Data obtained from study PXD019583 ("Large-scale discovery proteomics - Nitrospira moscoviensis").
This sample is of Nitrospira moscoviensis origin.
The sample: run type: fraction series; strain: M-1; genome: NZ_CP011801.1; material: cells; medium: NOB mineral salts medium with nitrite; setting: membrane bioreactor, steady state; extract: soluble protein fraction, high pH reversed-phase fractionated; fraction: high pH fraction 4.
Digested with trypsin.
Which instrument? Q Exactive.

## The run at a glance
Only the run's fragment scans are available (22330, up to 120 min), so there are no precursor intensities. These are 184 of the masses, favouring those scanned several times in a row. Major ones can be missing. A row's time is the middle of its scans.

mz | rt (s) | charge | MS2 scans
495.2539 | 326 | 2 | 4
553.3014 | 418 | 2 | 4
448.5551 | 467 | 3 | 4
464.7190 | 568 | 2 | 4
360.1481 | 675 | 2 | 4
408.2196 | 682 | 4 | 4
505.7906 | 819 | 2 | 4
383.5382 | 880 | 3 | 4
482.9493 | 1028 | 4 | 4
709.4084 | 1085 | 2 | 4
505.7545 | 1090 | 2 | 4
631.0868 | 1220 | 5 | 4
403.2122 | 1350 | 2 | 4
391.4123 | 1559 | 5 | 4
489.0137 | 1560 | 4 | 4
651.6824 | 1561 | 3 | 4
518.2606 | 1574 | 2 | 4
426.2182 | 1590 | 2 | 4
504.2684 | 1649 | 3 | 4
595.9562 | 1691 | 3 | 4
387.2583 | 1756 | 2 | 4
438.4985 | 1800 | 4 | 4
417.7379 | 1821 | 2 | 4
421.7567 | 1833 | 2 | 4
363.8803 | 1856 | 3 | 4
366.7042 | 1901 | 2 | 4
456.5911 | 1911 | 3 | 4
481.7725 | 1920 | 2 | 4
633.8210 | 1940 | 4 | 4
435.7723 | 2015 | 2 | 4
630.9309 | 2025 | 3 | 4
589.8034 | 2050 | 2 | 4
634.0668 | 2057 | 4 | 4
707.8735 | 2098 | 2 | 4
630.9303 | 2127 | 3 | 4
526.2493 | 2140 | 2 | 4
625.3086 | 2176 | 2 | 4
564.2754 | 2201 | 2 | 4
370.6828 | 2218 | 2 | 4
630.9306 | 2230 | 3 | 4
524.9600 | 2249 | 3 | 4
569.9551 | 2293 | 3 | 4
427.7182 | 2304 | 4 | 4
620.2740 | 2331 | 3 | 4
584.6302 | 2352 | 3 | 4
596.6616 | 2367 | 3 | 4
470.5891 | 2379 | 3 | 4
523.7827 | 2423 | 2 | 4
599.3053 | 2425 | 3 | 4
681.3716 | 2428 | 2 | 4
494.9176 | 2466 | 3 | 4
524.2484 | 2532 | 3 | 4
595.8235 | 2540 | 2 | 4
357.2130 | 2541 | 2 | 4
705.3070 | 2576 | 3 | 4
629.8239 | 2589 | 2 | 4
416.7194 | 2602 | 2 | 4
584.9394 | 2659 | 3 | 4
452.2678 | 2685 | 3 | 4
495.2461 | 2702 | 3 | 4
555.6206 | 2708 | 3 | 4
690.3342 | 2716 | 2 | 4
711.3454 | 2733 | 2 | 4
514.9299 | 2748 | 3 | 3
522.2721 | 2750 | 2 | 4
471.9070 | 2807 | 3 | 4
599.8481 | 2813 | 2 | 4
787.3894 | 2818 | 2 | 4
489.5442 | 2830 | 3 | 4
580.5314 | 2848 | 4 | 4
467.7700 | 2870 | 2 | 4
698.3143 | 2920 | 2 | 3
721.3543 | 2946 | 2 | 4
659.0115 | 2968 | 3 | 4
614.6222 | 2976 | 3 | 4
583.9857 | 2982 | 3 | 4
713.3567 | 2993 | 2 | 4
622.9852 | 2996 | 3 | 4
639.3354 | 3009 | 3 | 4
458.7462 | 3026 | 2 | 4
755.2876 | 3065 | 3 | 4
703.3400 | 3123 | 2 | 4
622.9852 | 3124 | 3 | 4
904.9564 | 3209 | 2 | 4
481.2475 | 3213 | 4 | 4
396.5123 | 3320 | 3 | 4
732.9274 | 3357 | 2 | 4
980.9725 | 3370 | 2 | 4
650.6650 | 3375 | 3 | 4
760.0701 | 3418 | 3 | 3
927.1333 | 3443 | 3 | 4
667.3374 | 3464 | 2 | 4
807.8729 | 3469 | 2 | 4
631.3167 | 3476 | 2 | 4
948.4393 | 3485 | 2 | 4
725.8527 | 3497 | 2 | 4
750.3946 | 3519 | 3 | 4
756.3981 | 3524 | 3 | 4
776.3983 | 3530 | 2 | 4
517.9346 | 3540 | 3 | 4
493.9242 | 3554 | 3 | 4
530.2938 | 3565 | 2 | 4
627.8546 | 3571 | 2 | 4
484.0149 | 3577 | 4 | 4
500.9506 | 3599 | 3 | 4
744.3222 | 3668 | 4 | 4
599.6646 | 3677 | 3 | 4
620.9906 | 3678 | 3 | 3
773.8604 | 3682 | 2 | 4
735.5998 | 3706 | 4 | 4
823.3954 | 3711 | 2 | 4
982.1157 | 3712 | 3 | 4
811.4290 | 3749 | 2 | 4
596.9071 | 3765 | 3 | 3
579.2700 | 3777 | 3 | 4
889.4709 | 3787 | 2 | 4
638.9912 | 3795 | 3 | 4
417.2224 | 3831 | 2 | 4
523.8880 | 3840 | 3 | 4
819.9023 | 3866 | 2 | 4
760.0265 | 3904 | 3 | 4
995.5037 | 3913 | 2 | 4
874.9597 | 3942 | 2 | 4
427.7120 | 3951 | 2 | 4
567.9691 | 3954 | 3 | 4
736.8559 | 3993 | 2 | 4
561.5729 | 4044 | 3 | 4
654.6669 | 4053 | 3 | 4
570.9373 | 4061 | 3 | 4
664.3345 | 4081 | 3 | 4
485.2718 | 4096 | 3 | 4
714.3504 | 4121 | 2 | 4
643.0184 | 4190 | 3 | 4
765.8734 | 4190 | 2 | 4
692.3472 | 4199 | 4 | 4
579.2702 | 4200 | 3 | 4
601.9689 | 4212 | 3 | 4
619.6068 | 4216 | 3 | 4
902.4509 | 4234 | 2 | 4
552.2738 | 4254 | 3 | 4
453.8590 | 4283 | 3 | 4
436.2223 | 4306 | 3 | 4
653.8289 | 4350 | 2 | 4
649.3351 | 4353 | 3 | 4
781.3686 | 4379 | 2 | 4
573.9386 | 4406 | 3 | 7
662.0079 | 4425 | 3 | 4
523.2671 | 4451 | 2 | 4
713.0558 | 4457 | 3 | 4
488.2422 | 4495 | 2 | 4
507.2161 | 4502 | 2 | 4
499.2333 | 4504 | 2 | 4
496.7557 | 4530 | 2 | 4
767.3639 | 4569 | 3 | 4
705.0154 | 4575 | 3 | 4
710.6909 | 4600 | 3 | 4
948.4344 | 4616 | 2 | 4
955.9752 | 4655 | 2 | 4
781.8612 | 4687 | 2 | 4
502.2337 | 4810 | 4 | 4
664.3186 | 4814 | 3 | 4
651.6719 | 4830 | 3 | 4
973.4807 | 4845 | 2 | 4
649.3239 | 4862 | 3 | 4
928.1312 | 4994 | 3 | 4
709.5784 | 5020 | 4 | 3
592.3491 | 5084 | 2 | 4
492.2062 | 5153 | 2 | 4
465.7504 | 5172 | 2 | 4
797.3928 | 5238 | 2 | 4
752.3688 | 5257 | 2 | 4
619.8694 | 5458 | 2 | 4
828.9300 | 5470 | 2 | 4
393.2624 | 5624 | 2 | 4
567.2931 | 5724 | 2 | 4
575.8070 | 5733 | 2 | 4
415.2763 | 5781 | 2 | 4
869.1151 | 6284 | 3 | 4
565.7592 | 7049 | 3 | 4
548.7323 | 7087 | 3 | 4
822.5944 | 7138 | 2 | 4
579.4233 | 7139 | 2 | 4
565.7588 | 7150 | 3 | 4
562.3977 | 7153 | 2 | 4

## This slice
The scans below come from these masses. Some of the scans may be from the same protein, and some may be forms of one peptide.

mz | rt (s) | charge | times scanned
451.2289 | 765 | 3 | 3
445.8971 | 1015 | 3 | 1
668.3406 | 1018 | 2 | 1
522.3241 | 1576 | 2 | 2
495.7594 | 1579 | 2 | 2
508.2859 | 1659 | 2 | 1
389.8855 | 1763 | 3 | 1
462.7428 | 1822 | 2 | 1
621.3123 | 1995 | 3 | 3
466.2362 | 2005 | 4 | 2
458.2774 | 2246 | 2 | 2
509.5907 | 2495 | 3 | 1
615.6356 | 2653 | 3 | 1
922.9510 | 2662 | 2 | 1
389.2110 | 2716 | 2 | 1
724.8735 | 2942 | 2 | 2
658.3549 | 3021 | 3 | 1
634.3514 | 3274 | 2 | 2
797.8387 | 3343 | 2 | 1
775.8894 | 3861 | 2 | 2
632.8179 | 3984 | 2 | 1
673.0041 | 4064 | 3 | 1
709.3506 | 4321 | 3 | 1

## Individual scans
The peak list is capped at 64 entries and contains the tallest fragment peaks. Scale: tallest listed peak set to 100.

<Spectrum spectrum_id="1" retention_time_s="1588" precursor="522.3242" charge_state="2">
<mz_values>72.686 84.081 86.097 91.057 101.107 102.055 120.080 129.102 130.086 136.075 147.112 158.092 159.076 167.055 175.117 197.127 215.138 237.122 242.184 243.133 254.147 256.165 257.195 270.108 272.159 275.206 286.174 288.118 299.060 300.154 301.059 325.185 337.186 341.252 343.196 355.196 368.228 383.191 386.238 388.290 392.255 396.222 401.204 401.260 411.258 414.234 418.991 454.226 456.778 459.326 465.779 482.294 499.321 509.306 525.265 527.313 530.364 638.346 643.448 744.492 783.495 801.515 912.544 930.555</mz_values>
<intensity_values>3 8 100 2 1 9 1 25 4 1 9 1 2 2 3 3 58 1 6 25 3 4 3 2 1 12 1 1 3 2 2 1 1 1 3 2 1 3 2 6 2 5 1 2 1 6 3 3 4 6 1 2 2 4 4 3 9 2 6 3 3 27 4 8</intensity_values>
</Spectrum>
Fragment annotation: {"84.08": "immonium K-NH3", "86.10": "immonium L/I", "101.11": "immonium K", "102.06": "immonium E", "129.10": "y1-H2O+", "130.09": "y1-NH3+", "147.11": "y1+", "159.08": "internal GT", "215.14": "a2+", "242.18": "internal LK", "243.13": "b2+", "256.17": "internal LAA", "257.20": "y2-H2O+", "270.11": "internal EGT-H2O", "272.16": "a3+", "275.21": "y2+", "286.17": "internal TLA", "288.12": "internal EGT", "300.15": "b3+", "343.20": "internal GTLA", "383.19": "b4-H2O+", "388.29": "y3+", "392.26": "y8-H2O++", "401.20": "b4+", "401.26": "y8++", "456.78": "y9-H2O++", "459.33": "y4+", "465.78": "y9++", "530.36": "y5+", "638.35": "b7-H2O+", "643.45": "y6+", "744.49": "y7+", "801.52": "y8+", "912.54": "y9-H2O+", "930.56": "y9+"}
ID: LEGTLAALKK
Confidence: firm
From: DUF4398 domain-containing protein (NITMOv2_0279, A0A0K2G6Y9)

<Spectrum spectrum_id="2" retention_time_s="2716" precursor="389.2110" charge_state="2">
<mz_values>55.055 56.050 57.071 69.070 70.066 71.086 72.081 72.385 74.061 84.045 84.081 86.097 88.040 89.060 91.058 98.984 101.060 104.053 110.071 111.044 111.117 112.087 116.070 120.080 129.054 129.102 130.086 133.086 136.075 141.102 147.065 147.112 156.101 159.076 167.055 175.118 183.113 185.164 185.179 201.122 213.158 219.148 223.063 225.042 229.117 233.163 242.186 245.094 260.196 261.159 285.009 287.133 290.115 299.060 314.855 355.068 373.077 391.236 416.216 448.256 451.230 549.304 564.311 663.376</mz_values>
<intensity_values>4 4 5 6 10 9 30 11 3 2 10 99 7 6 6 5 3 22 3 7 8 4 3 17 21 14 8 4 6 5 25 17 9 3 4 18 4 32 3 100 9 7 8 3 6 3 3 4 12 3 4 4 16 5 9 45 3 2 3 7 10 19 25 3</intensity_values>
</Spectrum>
Fragment annotation: {"74.06": "immonium T", "84.08": "immonium K-NH3", "86.10": "immonium L/I", "88.04": "a1+", "104.05": "immonium M", "129.10": "y1-H2O+", "130.09": "y1-NH3+", "147.11": "y1+", "201.12": "a2+", "229.12": "b2+", "242.19": "y2-H2O+", "260.20": "y2+", "290.12": "internal TGM", "391.24": "y3+", "448.26": "y4+", "549.30": "y5+"}
ID: DITGMLK
Confidence: firm
From: Nucleotidyltransferase (NITMOv2_2600, A0A0K2GDI5)

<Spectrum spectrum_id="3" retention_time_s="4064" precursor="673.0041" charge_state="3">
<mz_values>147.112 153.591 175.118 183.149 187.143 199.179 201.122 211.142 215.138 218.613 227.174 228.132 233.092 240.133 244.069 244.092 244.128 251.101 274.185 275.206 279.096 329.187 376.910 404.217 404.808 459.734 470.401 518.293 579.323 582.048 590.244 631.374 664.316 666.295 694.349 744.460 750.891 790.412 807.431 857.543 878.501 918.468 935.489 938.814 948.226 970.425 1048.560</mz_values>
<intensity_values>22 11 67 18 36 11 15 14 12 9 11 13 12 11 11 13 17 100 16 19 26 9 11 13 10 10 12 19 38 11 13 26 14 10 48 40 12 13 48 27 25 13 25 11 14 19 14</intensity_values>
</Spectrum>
Fragment annotation: {"175.12": "y1+", "228.13": "internal NI", "244.13": "internal DK", "251.10": "a2+", "279.10": "b2+", "404.22": "y6++", "459.73": "y7-NH3++", "579.32": "y4+", "694.35": "y5+", "790.41": "y6-NH3+", "807.43": "y6+", "918.47": "y7-NH3+", "935.49": "y7+"}
ID: DYADKYVNIQLDEFKR
Confidence: good
From: Isoleucine--tRNA ligase (ileS, A0A0K2G8W7)

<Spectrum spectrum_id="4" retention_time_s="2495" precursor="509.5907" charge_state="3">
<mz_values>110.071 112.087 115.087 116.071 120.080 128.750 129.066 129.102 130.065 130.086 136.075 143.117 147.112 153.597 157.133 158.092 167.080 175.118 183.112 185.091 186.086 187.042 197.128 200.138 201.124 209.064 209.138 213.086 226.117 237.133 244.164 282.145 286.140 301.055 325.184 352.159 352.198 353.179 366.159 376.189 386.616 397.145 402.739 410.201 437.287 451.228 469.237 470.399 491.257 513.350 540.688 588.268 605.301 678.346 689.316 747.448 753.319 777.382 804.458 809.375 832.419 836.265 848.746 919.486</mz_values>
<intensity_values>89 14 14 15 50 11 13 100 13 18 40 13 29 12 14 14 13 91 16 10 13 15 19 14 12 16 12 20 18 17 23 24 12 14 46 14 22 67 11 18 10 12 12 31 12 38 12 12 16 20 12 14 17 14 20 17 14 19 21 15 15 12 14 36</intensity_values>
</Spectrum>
Fragment annotation: {"110.07": "immonium H", "112.09": "immonium R-NH3", "158.09": "y1-NH3+", "175.12": "y1+", "209.14": "a2+", "226.12": "b4++", "237.13": "b2+", "352.16": "b3+", "376.19": "y4+", "451.23": "b4+", "588.27": "y6-CH4SO+", "689.32": "y7-CH4SO+", "753.32": "y7+"}
ID: HVDVPIITEM[Oxidation]GSGR
Confidence: good
From: Cytochrome (NITMOv2_4827, A0A0K2GJR4)

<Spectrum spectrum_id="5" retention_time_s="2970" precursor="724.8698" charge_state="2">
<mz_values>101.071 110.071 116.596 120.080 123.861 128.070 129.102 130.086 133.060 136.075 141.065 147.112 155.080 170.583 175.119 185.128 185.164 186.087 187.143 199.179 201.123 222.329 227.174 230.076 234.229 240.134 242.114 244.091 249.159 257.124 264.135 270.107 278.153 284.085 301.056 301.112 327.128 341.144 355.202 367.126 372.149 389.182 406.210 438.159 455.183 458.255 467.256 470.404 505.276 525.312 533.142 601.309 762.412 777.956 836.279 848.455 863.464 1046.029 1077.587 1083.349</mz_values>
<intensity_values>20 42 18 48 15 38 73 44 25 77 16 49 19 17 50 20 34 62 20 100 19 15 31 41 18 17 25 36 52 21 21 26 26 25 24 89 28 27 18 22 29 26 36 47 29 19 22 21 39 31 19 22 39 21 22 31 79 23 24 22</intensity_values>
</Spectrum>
Fragment annotation: {"101.07": "immonium Q", "129.10": "y1-H2O+", "130.09": "y1-NH3+", "147.11": "y1+", "186.09": "b2+", "278.15": "y2+", "284.09": "b3-NH3+", "301.11": "b3+", "372.15": "b4+", "389.18": "y3-NH3+", "406.21": "y3+", "455.18": "b5-H2O+", "505.28": "y4+", "762.41": "y7+", "863.46": "y8+", "1077.59": "y10+"}
ID: ANDATITASVVQMK
Confidence: firm
From: Stress-induced protein (NITMOv2_2080, A0A0K2GD28)

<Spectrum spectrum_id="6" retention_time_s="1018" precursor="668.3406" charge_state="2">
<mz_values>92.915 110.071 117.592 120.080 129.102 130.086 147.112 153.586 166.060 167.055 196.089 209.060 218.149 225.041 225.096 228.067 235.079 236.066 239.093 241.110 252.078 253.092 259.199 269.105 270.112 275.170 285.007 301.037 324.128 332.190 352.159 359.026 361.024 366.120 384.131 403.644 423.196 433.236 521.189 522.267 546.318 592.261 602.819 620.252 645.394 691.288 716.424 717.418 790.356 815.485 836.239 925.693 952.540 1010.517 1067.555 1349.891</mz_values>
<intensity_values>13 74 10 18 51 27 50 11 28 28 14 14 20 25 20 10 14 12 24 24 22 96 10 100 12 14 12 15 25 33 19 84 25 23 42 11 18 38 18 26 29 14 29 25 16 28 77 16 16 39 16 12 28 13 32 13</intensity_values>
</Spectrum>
Fragment annotation: {"110.07": "immonium H", "129.10": "y1-H2O+", "130.09": "y1-NH3+", "147.11": "y1+", "218.15": "y2+", "225.10": "internal HD-CO", "241.11": "a2+", "253.09": "internal HD", "269.11": "b2+", "275.17": "y3+", "332.19": "y4+", "352.16": "internal DHV", "366.12": "b3-H2O+", "384.13": "b3+", "423.20": "internal DHVA", "433.24": "y5+", "521.19": "b4+", "546.32": "y6+", "592.26": "a5+", "602.82": "y12++", "620.25": "b5+", "645.39": "y7+", "691.29": "b6+", "716.42": "y8+", "790.36": "b7+", "815.49": "y9+", "952.54": "y10+", "1067.56": "y11+"}
ID: MHDHVAVITGGAK
Confidence: firm
From: 3-oxoacyl-(Acyl-carrier-protein) reductase (fabG, A0A0K2GHN6)

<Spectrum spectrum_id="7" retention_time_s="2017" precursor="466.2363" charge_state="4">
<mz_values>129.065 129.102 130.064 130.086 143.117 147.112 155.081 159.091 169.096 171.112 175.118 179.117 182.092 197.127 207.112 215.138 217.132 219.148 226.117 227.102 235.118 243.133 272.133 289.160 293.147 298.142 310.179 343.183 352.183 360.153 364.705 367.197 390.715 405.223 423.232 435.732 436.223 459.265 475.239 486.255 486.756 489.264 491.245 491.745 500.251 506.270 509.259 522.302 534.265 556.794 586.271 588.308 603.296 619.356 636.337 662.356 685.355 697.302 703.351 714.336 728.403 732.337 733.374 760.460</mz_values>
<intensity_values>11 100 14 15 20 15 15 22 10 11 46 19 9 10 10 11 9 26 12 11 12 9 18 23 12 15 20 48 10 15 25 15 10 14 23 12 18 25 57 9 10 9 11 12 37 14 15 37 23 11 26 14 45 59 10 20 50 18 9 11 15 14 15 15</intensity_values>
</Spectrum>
Fragment annotation: {"159.09": "immonium W", "175.12": "y1+", "182.09": "b2-H2O+", "272.13": "y2-NH3+", "289.16": "y2+", "435.73": "b9-H2O++", "436.22": "b9-NH3++", "475.24": "y3+", "500.25": "b10-H2O++", "509.26": "b10++", "556.79": "b11-H2O++", "586.27": "y4-NH3+", "603.30": "y4+", "703.35": "b7-NH3+", "732.34": "y5+"}
ID: QAAKPHSPAELEQWNR
Confidence: good
From: DUF5069 domain-containing protein (NITMOv2_2389, A0A0K2GD62)

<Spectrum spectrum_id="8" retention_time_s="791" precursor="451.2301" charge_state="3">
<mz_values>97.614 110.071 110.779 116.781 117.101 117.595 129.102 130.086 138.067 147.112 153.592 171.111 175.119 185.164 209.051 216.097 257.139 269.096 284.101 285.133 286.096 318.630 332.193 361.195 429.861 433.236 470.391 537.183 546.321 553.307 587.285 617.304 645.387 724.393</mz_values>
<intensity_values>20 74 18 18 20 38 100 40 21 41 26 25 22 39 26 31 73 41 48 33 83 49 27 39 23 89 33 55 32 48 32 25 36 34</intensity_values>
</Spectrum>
Relative to scan 6, the neutral mass is about 16.00 Da heavier. Shared peaks include scan 6's y1+, y4+, y5+, y6+ and y7+. Moved by the same mass: that scan's b4+ to 537.18.
Fragment annotation: {"110.07": "immonium H", "129.10": "y1-H2O+", "130.09": "y1-NH3+", "147.11": "y1+", "216.10": "internal TGG", "269.10": "b4++", "318.63": "b5++", "332.19": "y4+", "433.24": "y5+", "537.18": "b4+", "546.32": "y6+", "645.39": "y7+"}
ID: M[Oxidation]HDHVAVITGGAK
Confidence: firm
From: 3-oxoacyl-(Acyl-carrier-protein) reductase (fabG, A0A0K2GHN6)

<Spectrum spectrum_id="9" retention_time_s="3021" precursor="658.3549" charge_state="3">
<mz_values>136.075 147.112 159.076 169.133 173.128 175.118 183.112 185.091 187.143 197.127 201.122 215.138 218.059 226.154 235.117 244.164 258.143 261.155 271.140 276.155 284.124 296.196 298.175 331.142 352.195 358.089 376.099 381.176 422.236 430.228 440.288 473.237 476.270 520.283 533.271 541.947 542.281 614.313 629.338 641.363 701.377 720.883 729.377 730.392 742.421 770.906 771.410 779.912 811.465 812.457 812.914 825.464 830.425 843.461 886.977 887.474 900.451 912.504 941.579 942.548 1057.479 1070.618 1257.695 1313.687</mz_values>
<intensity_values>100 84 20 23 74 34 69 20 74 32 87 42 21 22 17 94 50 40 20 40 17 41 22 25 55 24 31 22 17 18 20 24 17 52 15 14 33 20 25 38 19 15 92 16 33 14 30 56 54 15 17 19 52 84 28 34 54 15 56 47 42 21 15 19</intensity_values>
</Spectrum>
Fragment annotation: {"147.11": "y1+", "173.13": "a2+", "183.11": "b2-H2O+", "201.12": "b2+", "258.14": "y2-H2O+", "276.16": "y2+", "296.20": "b3-H2O+", "476.27": "y4+", "720.88": "y14-NH3++", "729.38": "y14++", "770.91": "y15-H2O++", "779.91": "y15++", "830.43": "y16++", "886.98": "y17++", "887.47": "y17++ isotope", "941.58": "y8+", "1070.62": "y9+", "1313.69": "y12+"}
ID: VTLTTGSGGEEPLRVTVEK
Confidence: firm
From: Isoleucine--tRNA ligase (ileS, A0A0K2G8W7)
Likely co-fragmented peptide: TIHPAPPGEYTGLSNPVPK/3 at m/z 659.01, with b2+ 215.14, y2+ 244.16, b3+ 352.20, y4+ 440.29, b5+ 520.28, y6+ 641.36, b8+ 771.41, y8+ 811.47, b9+ 900.45

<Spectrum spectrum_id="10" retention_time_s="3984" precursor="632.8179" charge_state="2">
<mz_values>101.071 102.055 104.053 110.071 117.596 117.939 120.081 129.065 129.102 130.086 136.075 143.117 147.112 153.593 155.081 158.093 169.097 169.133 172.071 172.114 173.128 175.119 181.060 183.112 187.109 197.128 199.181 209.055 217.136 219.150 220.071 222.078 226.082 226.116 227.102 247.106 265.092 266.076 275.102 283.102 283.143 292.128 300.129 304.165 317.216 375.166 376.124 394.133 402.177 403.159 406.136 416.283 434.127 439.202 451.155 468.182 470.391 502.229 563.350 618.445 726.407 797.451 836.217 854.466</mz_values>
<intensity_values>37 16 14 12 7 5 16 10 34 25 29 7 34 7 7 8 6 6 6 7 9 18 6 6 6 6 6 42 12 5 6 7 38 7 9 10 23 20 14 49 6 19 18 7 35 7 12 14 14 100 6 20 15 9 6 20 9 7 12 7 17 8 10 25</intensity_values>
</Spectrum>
Fragment annotation: {"101.07": "immonium Q", "120.08": "immonium F", "129.07": "internal GA", "129.10": "y1-H2O+", "130.09": "y1-NH3+", "136.08": "immonium Y", "147.11": "y1+", "172.07": "internal NG", "209.06": "b2-NH3+", "226.08": "b2+", "265.09": "b3-H2O+", "266.08": "b3-NH3+", "283.10": "b3+", "292.13": "internal GAY", "300.13": "internal NGQ", "304.17": "internal FVG", "317.22": "y3+", "394.13": "b4-NH3+", "416.28": "y4+", "451.16": "b5-NH3+", "468.18": "b5+", "563.35": "y5+", "726.41": "y6+", "797.45": "y7+", "854.47": "y8+"}
ID: [Gln->pyro-Glu]-QNGQGAYFVGLK
Confidence: firm
From: PilZ domain-containing protein (NITMOv2_3417, A0A0K2GG24)

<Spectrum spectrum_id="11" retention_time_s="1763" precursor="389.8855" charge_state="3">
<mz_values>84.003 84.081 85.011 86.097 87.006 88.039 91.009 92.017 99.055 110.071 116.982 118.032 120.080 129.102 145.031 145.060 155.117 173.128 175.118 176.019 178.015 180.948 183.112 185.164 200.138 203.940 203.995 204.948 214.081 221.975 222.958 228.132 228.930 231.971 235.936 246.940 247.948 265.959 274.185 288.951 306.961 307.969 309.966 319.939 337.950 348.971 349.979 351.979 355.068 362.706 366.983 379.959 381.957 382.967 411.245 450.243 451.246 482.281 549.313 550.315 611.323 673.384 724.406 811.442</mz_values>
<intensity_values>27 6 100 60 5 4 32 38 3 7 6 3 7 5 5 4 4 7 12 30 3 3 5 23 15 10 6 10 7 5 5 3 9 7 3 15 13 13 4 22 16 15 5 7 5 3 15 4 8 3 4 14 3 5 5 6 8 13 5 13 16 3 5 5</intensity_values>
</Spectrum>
Fragment annotation: {"86.10": "immonium L/I", "110.07": "immonium H", "175.12": "y1+", "185.16": "a2+", "274.19": "y2+", "362.71": "y6++", "411.25": "y3+", "482.28": "y4+", "611.32": "y5+", "724.41": "y6+", "811.44": "y7+"}
ID: VIGSSLEAHVR
Confidence: firm
From: Isoleucine--tRNA ligase (ileS, A0A0K2G8W7)

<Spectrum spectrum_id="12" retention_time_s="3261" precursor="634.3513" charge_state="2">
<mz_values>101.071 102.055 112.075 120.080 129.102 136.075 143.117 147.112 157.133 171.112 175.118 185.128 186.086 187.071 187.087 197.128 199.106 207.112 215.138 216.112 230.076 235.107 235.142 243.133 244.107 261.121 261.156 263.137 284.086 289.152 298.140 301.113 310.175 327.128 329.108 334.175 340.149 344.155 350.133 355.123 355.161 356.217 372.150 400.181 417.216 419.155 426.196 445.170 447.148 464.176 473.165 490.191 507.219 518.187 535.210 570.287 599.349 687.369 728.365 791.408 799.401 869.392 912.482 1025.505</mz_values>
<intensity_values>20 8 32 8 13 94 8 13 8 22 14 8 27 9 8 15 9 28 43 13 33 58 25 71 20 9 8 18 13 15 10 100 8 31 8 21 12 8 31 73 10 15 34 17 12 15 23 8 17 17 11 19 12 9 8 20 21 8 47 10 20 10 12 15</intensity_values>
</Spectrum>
Fragment annotation: {"102.06": "immonium E", "175.12": "y1+", "215.14": "a2+", "243.13": "b2+", "356.22": "b3+", "417.22": "y4+", "728.37": "y7+", "799.40": "y8+", "912.48": "y9+"}
ID: LEILAPVDNAGR
Confidence: firm
From: Isoleucine--tRNA ligase (ileS, A0A0K2G8W7)

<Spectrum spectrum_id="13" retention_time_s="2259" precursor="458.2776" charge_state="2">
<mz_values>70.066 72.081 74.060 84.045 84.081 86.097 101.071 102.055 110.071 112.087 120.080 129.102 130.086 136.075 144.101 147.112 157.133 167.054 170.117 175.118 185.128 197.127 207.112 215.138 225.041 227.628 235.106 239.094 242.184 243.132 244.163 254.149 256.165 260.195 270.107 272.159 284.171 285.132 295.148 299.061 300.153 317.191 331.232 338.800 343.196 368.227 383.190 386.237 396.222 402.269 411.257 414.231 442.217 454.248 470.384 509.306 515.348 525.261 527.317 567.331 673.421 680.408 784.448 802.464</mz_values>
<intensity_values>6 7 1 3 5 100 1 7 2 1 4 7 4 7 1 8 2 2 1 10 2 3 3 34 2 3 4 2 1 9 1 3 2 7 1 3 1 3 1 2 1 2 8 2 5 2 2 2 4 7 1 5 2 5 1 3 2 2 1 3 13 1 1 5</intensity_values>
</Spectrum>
Compared with scan 1, the neutral mass is about 128.09 Da lighter. The peaks in common include scan 1's b2+, b3+ and y1+. Moved by the same mass: scan 1's y3+ to 260.20 (y2+ here), y4+ to 331.23 (y3+ here), y5+ to 402.27 (y4+ here), y6+ to 515.35 (y5+ here), y8+ to 673.42 (y7+ here).
Fragment annotation: {"74.06": "immonium T", "84.05": "immonium E-H2O", "84.08": "immonium K-NH3", "86.10": "immonium L/I", "102.06": "immonium E", "129.10": "y1-H2O+", "130.09": "y1-NH3+", "147.11": "y1+", "157.13": "internal LA-CO", "185.13": "internal LA", "215.14": "a2+", "242.18": "y2-H2O+", "243.13": "b2+", "256.17": "internal LAA", "260.20": "y2+", "272.16": "a3+", "300.15": "b3+", "331.23": "y3+", "343.20": "internal GTLA", "383.19": "b4-H2O+", "402.27": "y4+", "515.35": "y5+", "673.42": "y7+", "784.45": "y8-H2O+", "802.46": "y8+"}
ID: LEGTLAALK
Confidence: firm
From: DUF4398 domain-containing protein (NITMOv2_0279, A0A0K2G6Y9)

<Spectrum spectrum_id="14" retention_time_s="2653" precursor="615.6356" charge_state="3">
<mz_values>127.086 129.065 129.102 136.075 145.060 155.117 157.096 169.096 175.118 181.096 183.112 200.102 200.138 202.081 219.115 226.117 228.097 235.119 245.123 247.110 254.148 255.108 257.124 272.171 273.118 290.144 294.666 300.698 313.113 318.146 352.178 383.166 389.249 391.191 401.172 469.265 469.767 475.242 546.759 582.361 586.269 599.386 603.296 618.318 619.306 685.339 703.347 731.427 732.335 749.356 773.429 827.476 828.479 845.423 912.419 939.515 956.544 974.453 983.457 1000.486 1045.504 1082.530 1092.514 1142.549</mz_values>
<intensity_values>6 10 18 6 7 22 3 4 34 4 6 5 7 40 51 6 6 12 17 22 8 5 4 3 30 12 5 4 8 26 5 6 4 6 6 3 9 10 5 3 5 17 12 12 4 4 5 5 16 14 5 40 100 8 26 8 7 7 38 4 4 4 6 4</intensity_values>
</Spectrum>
Relative to scan 7, the neutral mass is about 17.03 Da lighter. The peaks in common include scan 7's y1+, y3+, y4+ and y5+.
Fragment annotation: {"175.12": "y1+", "226.12": "a3+", "352.18": "b7++", "475.24": "y3+", "586.27": "y4-NH3+", "603.30": "y4+", "685.34": "b7-H2O+", "703.35": "b7+", "732.34": "y5+", "845.42": "y6+", "974.45": "y7+", "983.46": "b10-NH3+", "1000.49": "b10+", "1045.50": "y8+", "1142.55": "y9+"}
ID: [Gln->pyro-Glu]-QAAKPHSPAELEQWNR
Confidence: firm
From: DUF5069 domain-containing protein (NITMOv2_2389, A0A0K2GD62)

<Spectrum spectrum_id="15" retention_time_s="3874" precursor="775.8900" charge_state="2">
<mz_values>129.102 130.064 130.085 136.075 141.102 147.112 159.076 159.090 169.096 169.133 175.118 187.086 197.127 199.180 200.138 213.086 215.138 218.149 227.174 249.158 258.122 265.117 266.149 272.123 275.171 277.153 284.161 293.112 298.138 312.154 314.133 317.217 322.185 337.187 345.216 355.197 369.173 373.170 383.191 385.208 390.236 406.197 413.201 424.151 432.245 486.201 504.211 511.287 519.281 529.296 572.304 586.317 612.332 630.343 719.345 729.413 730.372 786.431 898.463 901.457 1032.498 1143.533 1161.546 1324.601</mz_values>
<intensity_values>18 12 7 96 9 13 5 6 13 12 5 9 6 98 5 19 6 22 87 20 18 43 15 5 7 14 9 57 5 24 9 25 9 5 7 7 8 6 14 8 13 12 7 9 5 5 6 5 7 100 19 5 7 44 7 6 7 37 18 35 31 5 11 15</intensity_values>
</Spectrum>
Fragment annotation: {"129.10": "y1-H2O+", "130.09": "y1-NH3+", "136.08": "immonium Y", "147.11": "y1+", "199.18": "a2+", "200.14": "y2-H2O+", "213.09": "internal PD", "218.15": "y2+", "227.17": "b2+", "249.16": "internal LY-CO", "265.12": "internal YE-CO", "272.12": "internal DGV", "277.15": "internal LY", "293.11": "internal YE", "312.15": "internal PDV", "314.13": "internal TPD", "317.22": "y3+", "355.20": "internal GVTP", "373.17": "internal DGVT", "383.19": "internal PDVA", "385.21": "y8-NH3++", "390.24": "b3+", "406.20": "internal LYE", "413.20": "internal VTPD", "424.15": "internal YEM", "432.25": "y4+", "511.29": "y5-H2O+", "519.28": "b4+", "529.30": "y5+", "612.33": "y6-H2O+", "630.34": "y6+", "719.35": "y13++", "729.41": "y7+", "786.43": "y8+", "901.46": "y9+", "1032.50": "y10+", "1143.53": "y11-H2O+", "1161.55": "y11+", "1324.60": "y12+"}
ID: ILYEMDGVTPDVAK
Confidence: firm
From: Large ribosomal subunit protein uL16 (rplP, A0A0K2G9J2)

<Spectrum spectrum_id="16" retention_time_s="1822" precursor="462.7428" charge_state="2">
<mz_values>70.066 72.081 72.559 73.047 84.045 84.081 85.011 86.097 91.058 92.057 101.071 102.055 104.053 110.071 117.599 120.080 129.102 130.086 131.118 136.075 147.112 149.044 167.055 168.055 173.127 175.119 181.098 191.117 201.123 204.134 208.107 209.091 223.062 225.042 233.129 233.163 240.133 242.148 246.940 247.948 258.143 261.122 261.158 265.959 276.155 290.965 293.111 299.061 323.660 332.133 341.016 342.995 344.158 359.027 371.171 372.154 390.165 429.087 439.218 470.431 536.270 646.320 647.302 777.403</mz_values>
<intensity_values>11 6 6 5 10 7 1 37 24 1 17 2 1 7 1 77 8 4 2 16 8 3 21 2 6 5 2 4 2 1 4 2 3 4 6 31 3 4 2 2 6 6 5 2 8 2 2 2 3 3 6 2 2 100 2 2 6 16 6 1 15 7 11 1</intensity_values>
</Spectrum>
Fragment annotation: {"70.07": "immonium P", "84.05": "immonium E-H2O", "84.08": "immonium K-NH3", "86.10": "immonium L/I", "101.07": "immonium Q", "102.06": "immonium E", "120.08": "immonium F", "129.10": "y1-H2O+", "130.09": "y1-NH3+", "136.08": "immonium Y", "147.11": "y1+", "233.13": "internal PY-CO", "233.16": "a2+", "242.15": "internal LQ", "258.14": "y2-H2O+", "261.12": "internal PY", "261.16": "b2+", "276.16": "y2+", "293.11": "internal YE", "323.66": "y5-H2O++", "372.15": "internal PYE-H2O", "390.17": "internal PYE", "439.22": "y3+", "536.27": "y4+", "646.32": "y5-H2O+", "647.30": "y5-NH3+"}
ID: FLQPYEK
Confidence: firm
From: Isoleucine--tRNA ligase (ileS, A0A0K2G8W7)

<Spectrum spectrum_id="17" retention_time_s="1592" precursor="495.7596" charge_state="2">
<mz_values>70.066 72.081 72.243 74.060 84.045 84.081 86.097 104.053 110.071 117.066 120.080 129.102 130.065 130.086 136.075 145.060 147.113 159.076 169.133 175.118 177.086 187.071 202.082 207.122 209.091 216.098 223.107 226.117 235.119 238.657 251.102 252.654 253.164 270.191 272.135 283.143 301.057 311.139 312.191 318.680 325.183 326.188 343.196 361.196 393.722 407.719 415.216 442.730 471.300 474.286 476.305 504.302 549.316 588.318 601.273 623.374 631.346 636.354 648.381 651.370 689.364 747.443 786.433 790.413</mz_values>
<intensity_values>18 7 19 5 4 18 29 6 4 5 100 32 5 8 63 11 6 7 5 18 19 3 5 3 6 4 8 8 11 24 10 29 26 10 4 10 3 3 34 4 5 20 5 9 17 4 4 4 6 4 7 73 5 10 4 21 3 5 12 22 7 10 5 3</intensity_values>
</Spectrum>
Fragment annotation: {"70.07": "immonium P", "86.10": "immonium L/I", "110.07": "immonium H", "120.08": "immonium F", "136.08": "immonium Y", "159.08": "y2-H2O+", "177.09": "y2+", "207.12": "internal PH-CO", "223.11": "internal YS-CO", "235.12": "internal PH", "251.10": "internal YS", "252.65": "b4++", "253.16": "b2-NH3+", "270.19": "b2+", "283.14": "internal FY-CO", "311.14": "internal FY", "326.19": "b5++", "407.72": "b6++", "476.31": "a4+", "504.30": "b4+", "623.37": "a5+", "651.37": "b5+"}
ID: LRPHFYSA
Confidence: good
From: YcfA family protein (NITMOv2_4788, A0A0K2GJP0)
Likely co-fragmented peptide: DKVVFINR/2 at m/z 495.79, with y1+ 175.12, b3+ 343.20, y4+ 549.32, y5+ 648.38, y6+ 747.44

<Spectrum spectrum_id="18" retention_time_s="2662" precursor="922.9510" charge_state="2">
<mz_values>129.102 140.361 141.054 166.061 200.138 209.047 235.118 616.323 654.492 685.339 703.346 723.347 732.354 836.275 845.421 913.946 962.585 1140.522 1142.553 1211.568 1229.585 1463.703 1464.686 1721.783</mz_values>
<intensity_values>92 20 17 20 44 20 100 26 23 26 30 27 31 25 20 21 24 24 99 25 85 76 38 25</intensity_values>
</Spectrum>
The same neutral mass as scan 14, in a different charge state and at about the same time. Shared peaks include scan 14's b7+, y6+ and y9+.
Fragment annotation: {"200.14": "internal AK", "235.12": "internal PH", "616.32": "b6+", "685.34": "b7-H2O+", "703.35": "b7+", "723.35": "y12-H2O++", "732.35": "y5+", "845.42": "y6+", "913.95": "p-H2O++", "1142.55": "y9+", "1211.57": "y10-H2O+", "1229.59": "y10+", "1463.70": "y12+"}
ID: [Gln->pyro-Glu]-QAAKPHSPAELEQWNR
Confidence: good
From: DUF5069 domain-containing protein (NITMOv2_2389, A0A0K2GD62)

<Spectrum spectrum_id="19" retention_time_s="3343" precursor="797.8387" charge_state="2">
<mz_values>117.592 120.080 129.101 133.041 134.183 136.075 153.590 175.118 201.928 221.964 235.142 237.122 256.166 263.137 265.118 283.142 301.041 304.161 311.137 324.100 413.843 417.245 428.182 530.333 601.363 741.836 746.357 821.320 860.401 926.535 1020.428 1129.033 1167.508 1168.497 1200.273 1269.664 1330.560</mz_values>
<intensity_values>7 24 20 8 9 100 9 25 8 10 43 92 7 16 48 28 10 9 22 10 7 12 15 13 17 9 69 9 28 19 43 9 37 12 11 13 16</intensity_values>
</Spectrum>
Fragment annotation: {"120.08": "immonium F", "133.04": "immonium C(cam)", "136.08": "immonium Y", "175.12": "y1+", "237.12": "a2+", "265.12": "b2+", "283.14": "internal YF-CO", "311.14": "internal YF", "428.18": "b3+", "746.36": "y6+", "860.40": "y7+", "1020.43": "y8+", "1167.51": "y9+", "1330.56": "y10+"}
ID: TYYFC[Carbamidomethyl]NPSC[Carbamidomethyl]LNR
Confidence: firm
From: P-type copper-exporting ATPase (actP, A0A0K2GE73)

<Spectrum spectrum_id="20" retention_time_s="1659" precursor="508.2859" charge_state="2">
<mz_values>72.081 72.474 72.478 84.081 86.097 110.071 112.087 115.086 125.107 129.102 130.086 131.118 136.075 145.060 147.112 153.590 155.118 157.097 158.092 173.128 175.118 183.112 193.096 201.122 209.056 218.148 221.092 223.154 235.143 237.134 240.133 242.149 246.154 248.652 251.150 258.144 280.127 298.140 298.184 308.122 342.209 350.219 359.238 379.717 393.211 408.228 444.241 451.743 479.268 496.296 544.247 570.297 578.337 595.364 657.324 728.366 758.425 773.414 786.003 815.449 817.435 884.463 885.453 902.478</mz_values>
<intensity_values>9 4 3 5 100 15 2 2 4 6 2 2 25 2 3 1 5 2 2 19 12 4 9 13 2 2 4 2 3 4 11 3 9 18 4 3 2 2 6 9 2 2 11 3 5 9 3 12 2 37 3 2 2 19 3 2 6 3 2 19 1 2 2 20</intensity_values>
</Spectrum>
Fragment annotation: {"72.08": "immonium V", "86.10": "immonium L/I", "110.07": "immonium H", "112.09": "immonium R-NH3", "136.08": "immonium Y", "145.06": "internal SG", "158.09": "y1-NH3+", "173.13": "a2+", "175.12": "y1+", "183.11": "b2-H2O+", "193.10": "internal GY-CO", "201.12": "b2+", "221.09": "internal GY", "223.15": "internal HL-CO", "237.13": "internal VH", "240.13": "b3-H2O+", "246.15": "y2+", "248.65": "y4++", "251.15": "internal HL", "258.14": "b3+", "298.18": "y5++", "308.12": "internal SGY", "342.21": "y3-NH3+", "350.22": "internal VHL", "359.24": "y3+", "379.72": "y6++", "408.23": "y7++", "451.74": "y8++", "479.27": "y4-NH3+", "496.30": "y4+", "578.34": "y5-NH3+", "595.36": "y5+", "657.32": "b6+", "758.43": "y6+", "815.45": "y7+", "884.46": "y8-H2O+", "885.45": "y8-NH3+", "902.48": "y8+"}
ID: LSGYVHLAR
Confidence: firm
From: DUF5069 domain-containing protein (NITMOv2_2389, A0A0K2GD62)

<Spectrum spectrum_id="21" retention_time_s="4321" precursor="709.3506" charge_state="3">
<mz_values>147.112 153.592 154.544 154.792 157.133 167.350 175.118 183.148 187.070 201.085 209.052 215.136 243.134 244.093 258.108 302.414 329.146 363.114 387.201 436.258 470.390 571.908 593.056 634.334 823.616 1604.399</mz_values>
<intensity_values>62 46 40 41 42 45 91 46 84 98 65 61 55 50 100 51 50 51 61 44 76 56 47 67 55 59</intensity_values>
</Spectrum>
Fragment annotation: no ion series assigned
ID: unknown

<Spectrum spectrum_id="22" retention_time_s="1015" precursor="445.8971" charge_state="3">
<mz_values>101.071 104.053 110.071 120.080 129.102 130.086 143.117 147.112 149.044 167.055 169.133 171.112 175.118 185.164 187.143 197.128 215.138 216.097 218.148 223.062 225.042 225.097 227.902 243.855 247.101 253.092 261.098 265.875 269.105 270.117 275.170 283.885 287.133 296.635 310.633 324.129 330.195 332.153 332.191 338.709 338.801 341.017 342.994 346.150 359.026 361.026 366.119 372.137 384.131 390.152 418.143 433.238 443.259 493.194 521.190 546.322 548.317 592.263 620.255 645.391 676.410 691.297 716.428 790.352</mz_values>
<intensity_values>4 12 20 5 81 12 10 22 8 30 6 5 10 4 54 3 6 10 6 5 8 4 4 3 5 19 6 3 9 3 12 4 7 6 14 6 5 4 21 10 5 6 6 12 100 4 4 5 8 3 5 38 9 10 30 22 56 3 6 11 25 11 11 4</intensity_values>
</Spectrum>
Same neutral mass as scan 6, in a different charge state and at about the same time. The peaks in common include scan 6's y1+, y2+, y3+, y4+, y5+, y6+, y7+ and y8+.
Fragment annotation: {"104.05": "immonium M", "110.07": "immonium H", "129.10": "y1-H2O+", "130.09": "y1-NH3+", "147.11": "y1+", "216.10": "internal TGG", "218.15": "y2+", "261.10": "b4++", "269.11": "b2+", "275.17": "y3+", "287.13": "internal TGGA", "310.63": "b5++", "332.19": "y4+", "346.15": "b6++", "366.12": "b3-H2O+", "384.13": "b3+", "390.15": "internal HDH", "433.24": "y5+", "493.19": "a4+", "521.19": "b4+", "546.32": "y6+", "592.26": "a5+", "620.26": "b5+", "645.39": "y7+", "691.30": "b6+", "716.43": "y8+"}
ID: MHDHVAVITGGAK
Confidence: firm
From: 3-oxoacyl-(Acyl-carrier-protein) reductase (fabG, A0A0K2GHN6)

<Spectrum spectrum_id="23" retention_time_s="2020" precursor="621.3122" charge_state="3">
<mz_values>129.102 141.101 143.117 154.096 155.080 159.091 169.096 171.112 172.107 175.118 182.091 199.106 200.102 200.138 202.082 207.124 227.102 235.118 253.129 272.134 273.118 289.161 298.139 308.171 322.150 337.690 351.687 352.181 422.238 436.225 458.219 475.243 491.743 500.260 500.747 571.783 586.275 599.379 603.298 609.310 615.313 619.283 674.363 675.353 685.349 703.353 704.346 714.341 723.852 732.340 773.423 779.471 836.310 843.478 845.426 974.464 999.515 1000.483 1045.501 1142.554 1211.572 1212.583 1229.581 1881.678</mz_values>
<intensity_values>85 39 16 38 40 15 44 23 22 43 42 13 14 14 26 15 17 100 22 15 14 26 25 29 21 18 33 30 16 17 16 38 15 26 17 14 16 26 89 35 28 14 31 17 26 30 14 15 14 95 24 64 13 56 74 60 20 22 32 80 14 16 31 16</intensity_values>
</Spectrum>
Same neutral mass as scan 7, at another charge and at about the same time. The peaks in common include that scan's y1+, y2+, y3+, y4+ and y5+.
Fragment annotation: {"141.10": "internal PA-CO", "159.09": "immonium W", "169.10": "internal PA", "172.11": "a2+", "175.12": "y1+", "182.09": "b2-H2O+", "200.10": "b2+", "200.14": "internal AK", "207.12": "internal PH-CO", "235.12": "internal PH", "253.13": "b3-H2O+", "272.13": "y2-NH3+", "289.16": "y2+", "298.14": "internal PAE", "308.17": "b6-H2O++", "322.15": "internal PHS", "351.69": "b7-H2O++", "352.18": "b7-NH3++", "436.23": "b9-NH3++", "475.24": "y3+", "500.75": "b10-NH3++", "571.78": "y9++", "586.28": "y4-NH3+", "603.30": "y4+", "615.31": "p-H2O+++", "619.28": "internal PHSPAE", "685.35": "b13-H2O++", "703.35": "b7-NH3+", "732.34": "y5+", "845.43": "y6+", "974.46": "y7+", "1000.48": "b10-NH3+", "1045.50": "y8+", "1142.55": "y9+", "1211.57": "y10-H2O+", "1212.58": "y10-H2O+ isotope", "1229.58": "y10+"}
ID: QAAKPHSPAELEQWNR
Confidence: firm
From: DUF5069 domain-containing protein (NITMOv2_2389, A0A0K2GD62)

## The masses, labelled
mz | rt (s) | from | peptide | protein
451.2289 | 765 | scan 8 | M[Oxidation]HDHVAVITGGAK | fabG
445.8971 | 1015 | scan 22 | MHDHVAVITGGAK | fabG
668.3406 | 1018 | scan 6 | MHDHVAVITGGAK | fabG
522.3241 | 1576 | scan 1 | LEGTLAALKK | DUF4398 domain-containing protein (A0A0K2G6Y9)
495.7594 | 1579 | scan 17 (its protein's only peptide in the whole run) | LRPHFYSA | YcfA family protein (A0A0K2GJP0) (rests on one peptide)
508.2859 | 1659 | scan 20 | LSGYVHLAR | DUF5069 domain-containing protein (A0A0K2GD62)
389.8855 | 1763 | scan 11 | VIGSSLEAHVR | ileS
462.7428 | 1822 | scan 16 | FLQPYEK | ileS
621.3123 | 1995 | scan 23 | QAAKPHSPAELEQWNR | DUF5069 domain-containing protein (A0A0K2GD62)
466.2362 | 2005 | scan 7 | QAAKPHSPAELEQWNR | DUF5069 domain-containing protein (A0A0K2GD62)
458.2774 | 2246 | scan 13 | LEGTLAALK | DUF4398 domain-containing protein (A0A0K2G6Y9)
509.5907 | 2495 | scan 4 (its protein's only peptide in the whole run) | HVDVPIITEM[Oxidation]GSGR | Cytochrome (A0A0K2GJR4) (rests on one peptide)
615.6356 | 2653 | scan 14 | [Gln->pyro-Glu]-QAAKPHSPAELEQWNR | DUF5069 domain-containing protein (A0A0K2GD62)
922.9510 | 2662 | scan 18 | [Gln->pyro-Glu]-QAAKPHSPAELEQWNR | DUF5069 domain-containing protein (A0A0K2GD62)
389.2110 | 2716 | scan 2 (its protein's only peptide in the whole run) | DITGMLK | Nucleotidyltransferase (A0A0K2GDI5) (rests on one peptide)
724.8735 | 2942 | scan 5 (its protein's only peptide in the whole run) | ANDATITASVVQMK | Stress-induced protein (A0A0K2GD28) (rests on one peptide)
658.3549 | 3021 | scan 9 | VTLTTGSGGEEPLRVTVEK | ileS
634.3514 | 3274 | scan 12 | LEILAPVDNAGR | ileS
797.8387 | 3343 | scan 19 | TYYFC[Carbamidomethyl]NPSC[Carbamidomethyl]LNR | actP
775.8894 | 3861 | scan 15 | ILYEMDGVTPDVAK | rplP
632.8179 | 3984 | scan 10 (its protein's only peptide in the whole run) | [Gln->pyro-Glu]-QNGQGAYFVGLK | PilZ domain-containing protein (A0A0K2GG24) (rests on one peptide)
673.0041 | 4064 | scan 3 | DYADKYVNIQLDEFKR | ileS
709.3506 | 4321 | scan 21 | unknown | -

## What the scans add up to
- Scans 1 and 13: 2 peptides of DUF4398 domain-containing protein (NITMOv2_0279, A0A0K2G6Y9). These scans cover residues 55-64 of its 206 residues.
- Scans 3, 9, 11, 12 and 16: 5 peptides of Isoleucine--tRNA ligase (ileS, A0A0K2G8W7). These scans cover residues 127-142, 363-374, 848-858, 868-874 and 885-903 of its 937 residues.
- Scans 7, 14, 18, 20 and 23: 2 peptides of DUF5069 domain-containing protein (NITMOv2_2389, A0A0K2GD62). These scans cover residues 15-23 and 79-94 of its 146 residues.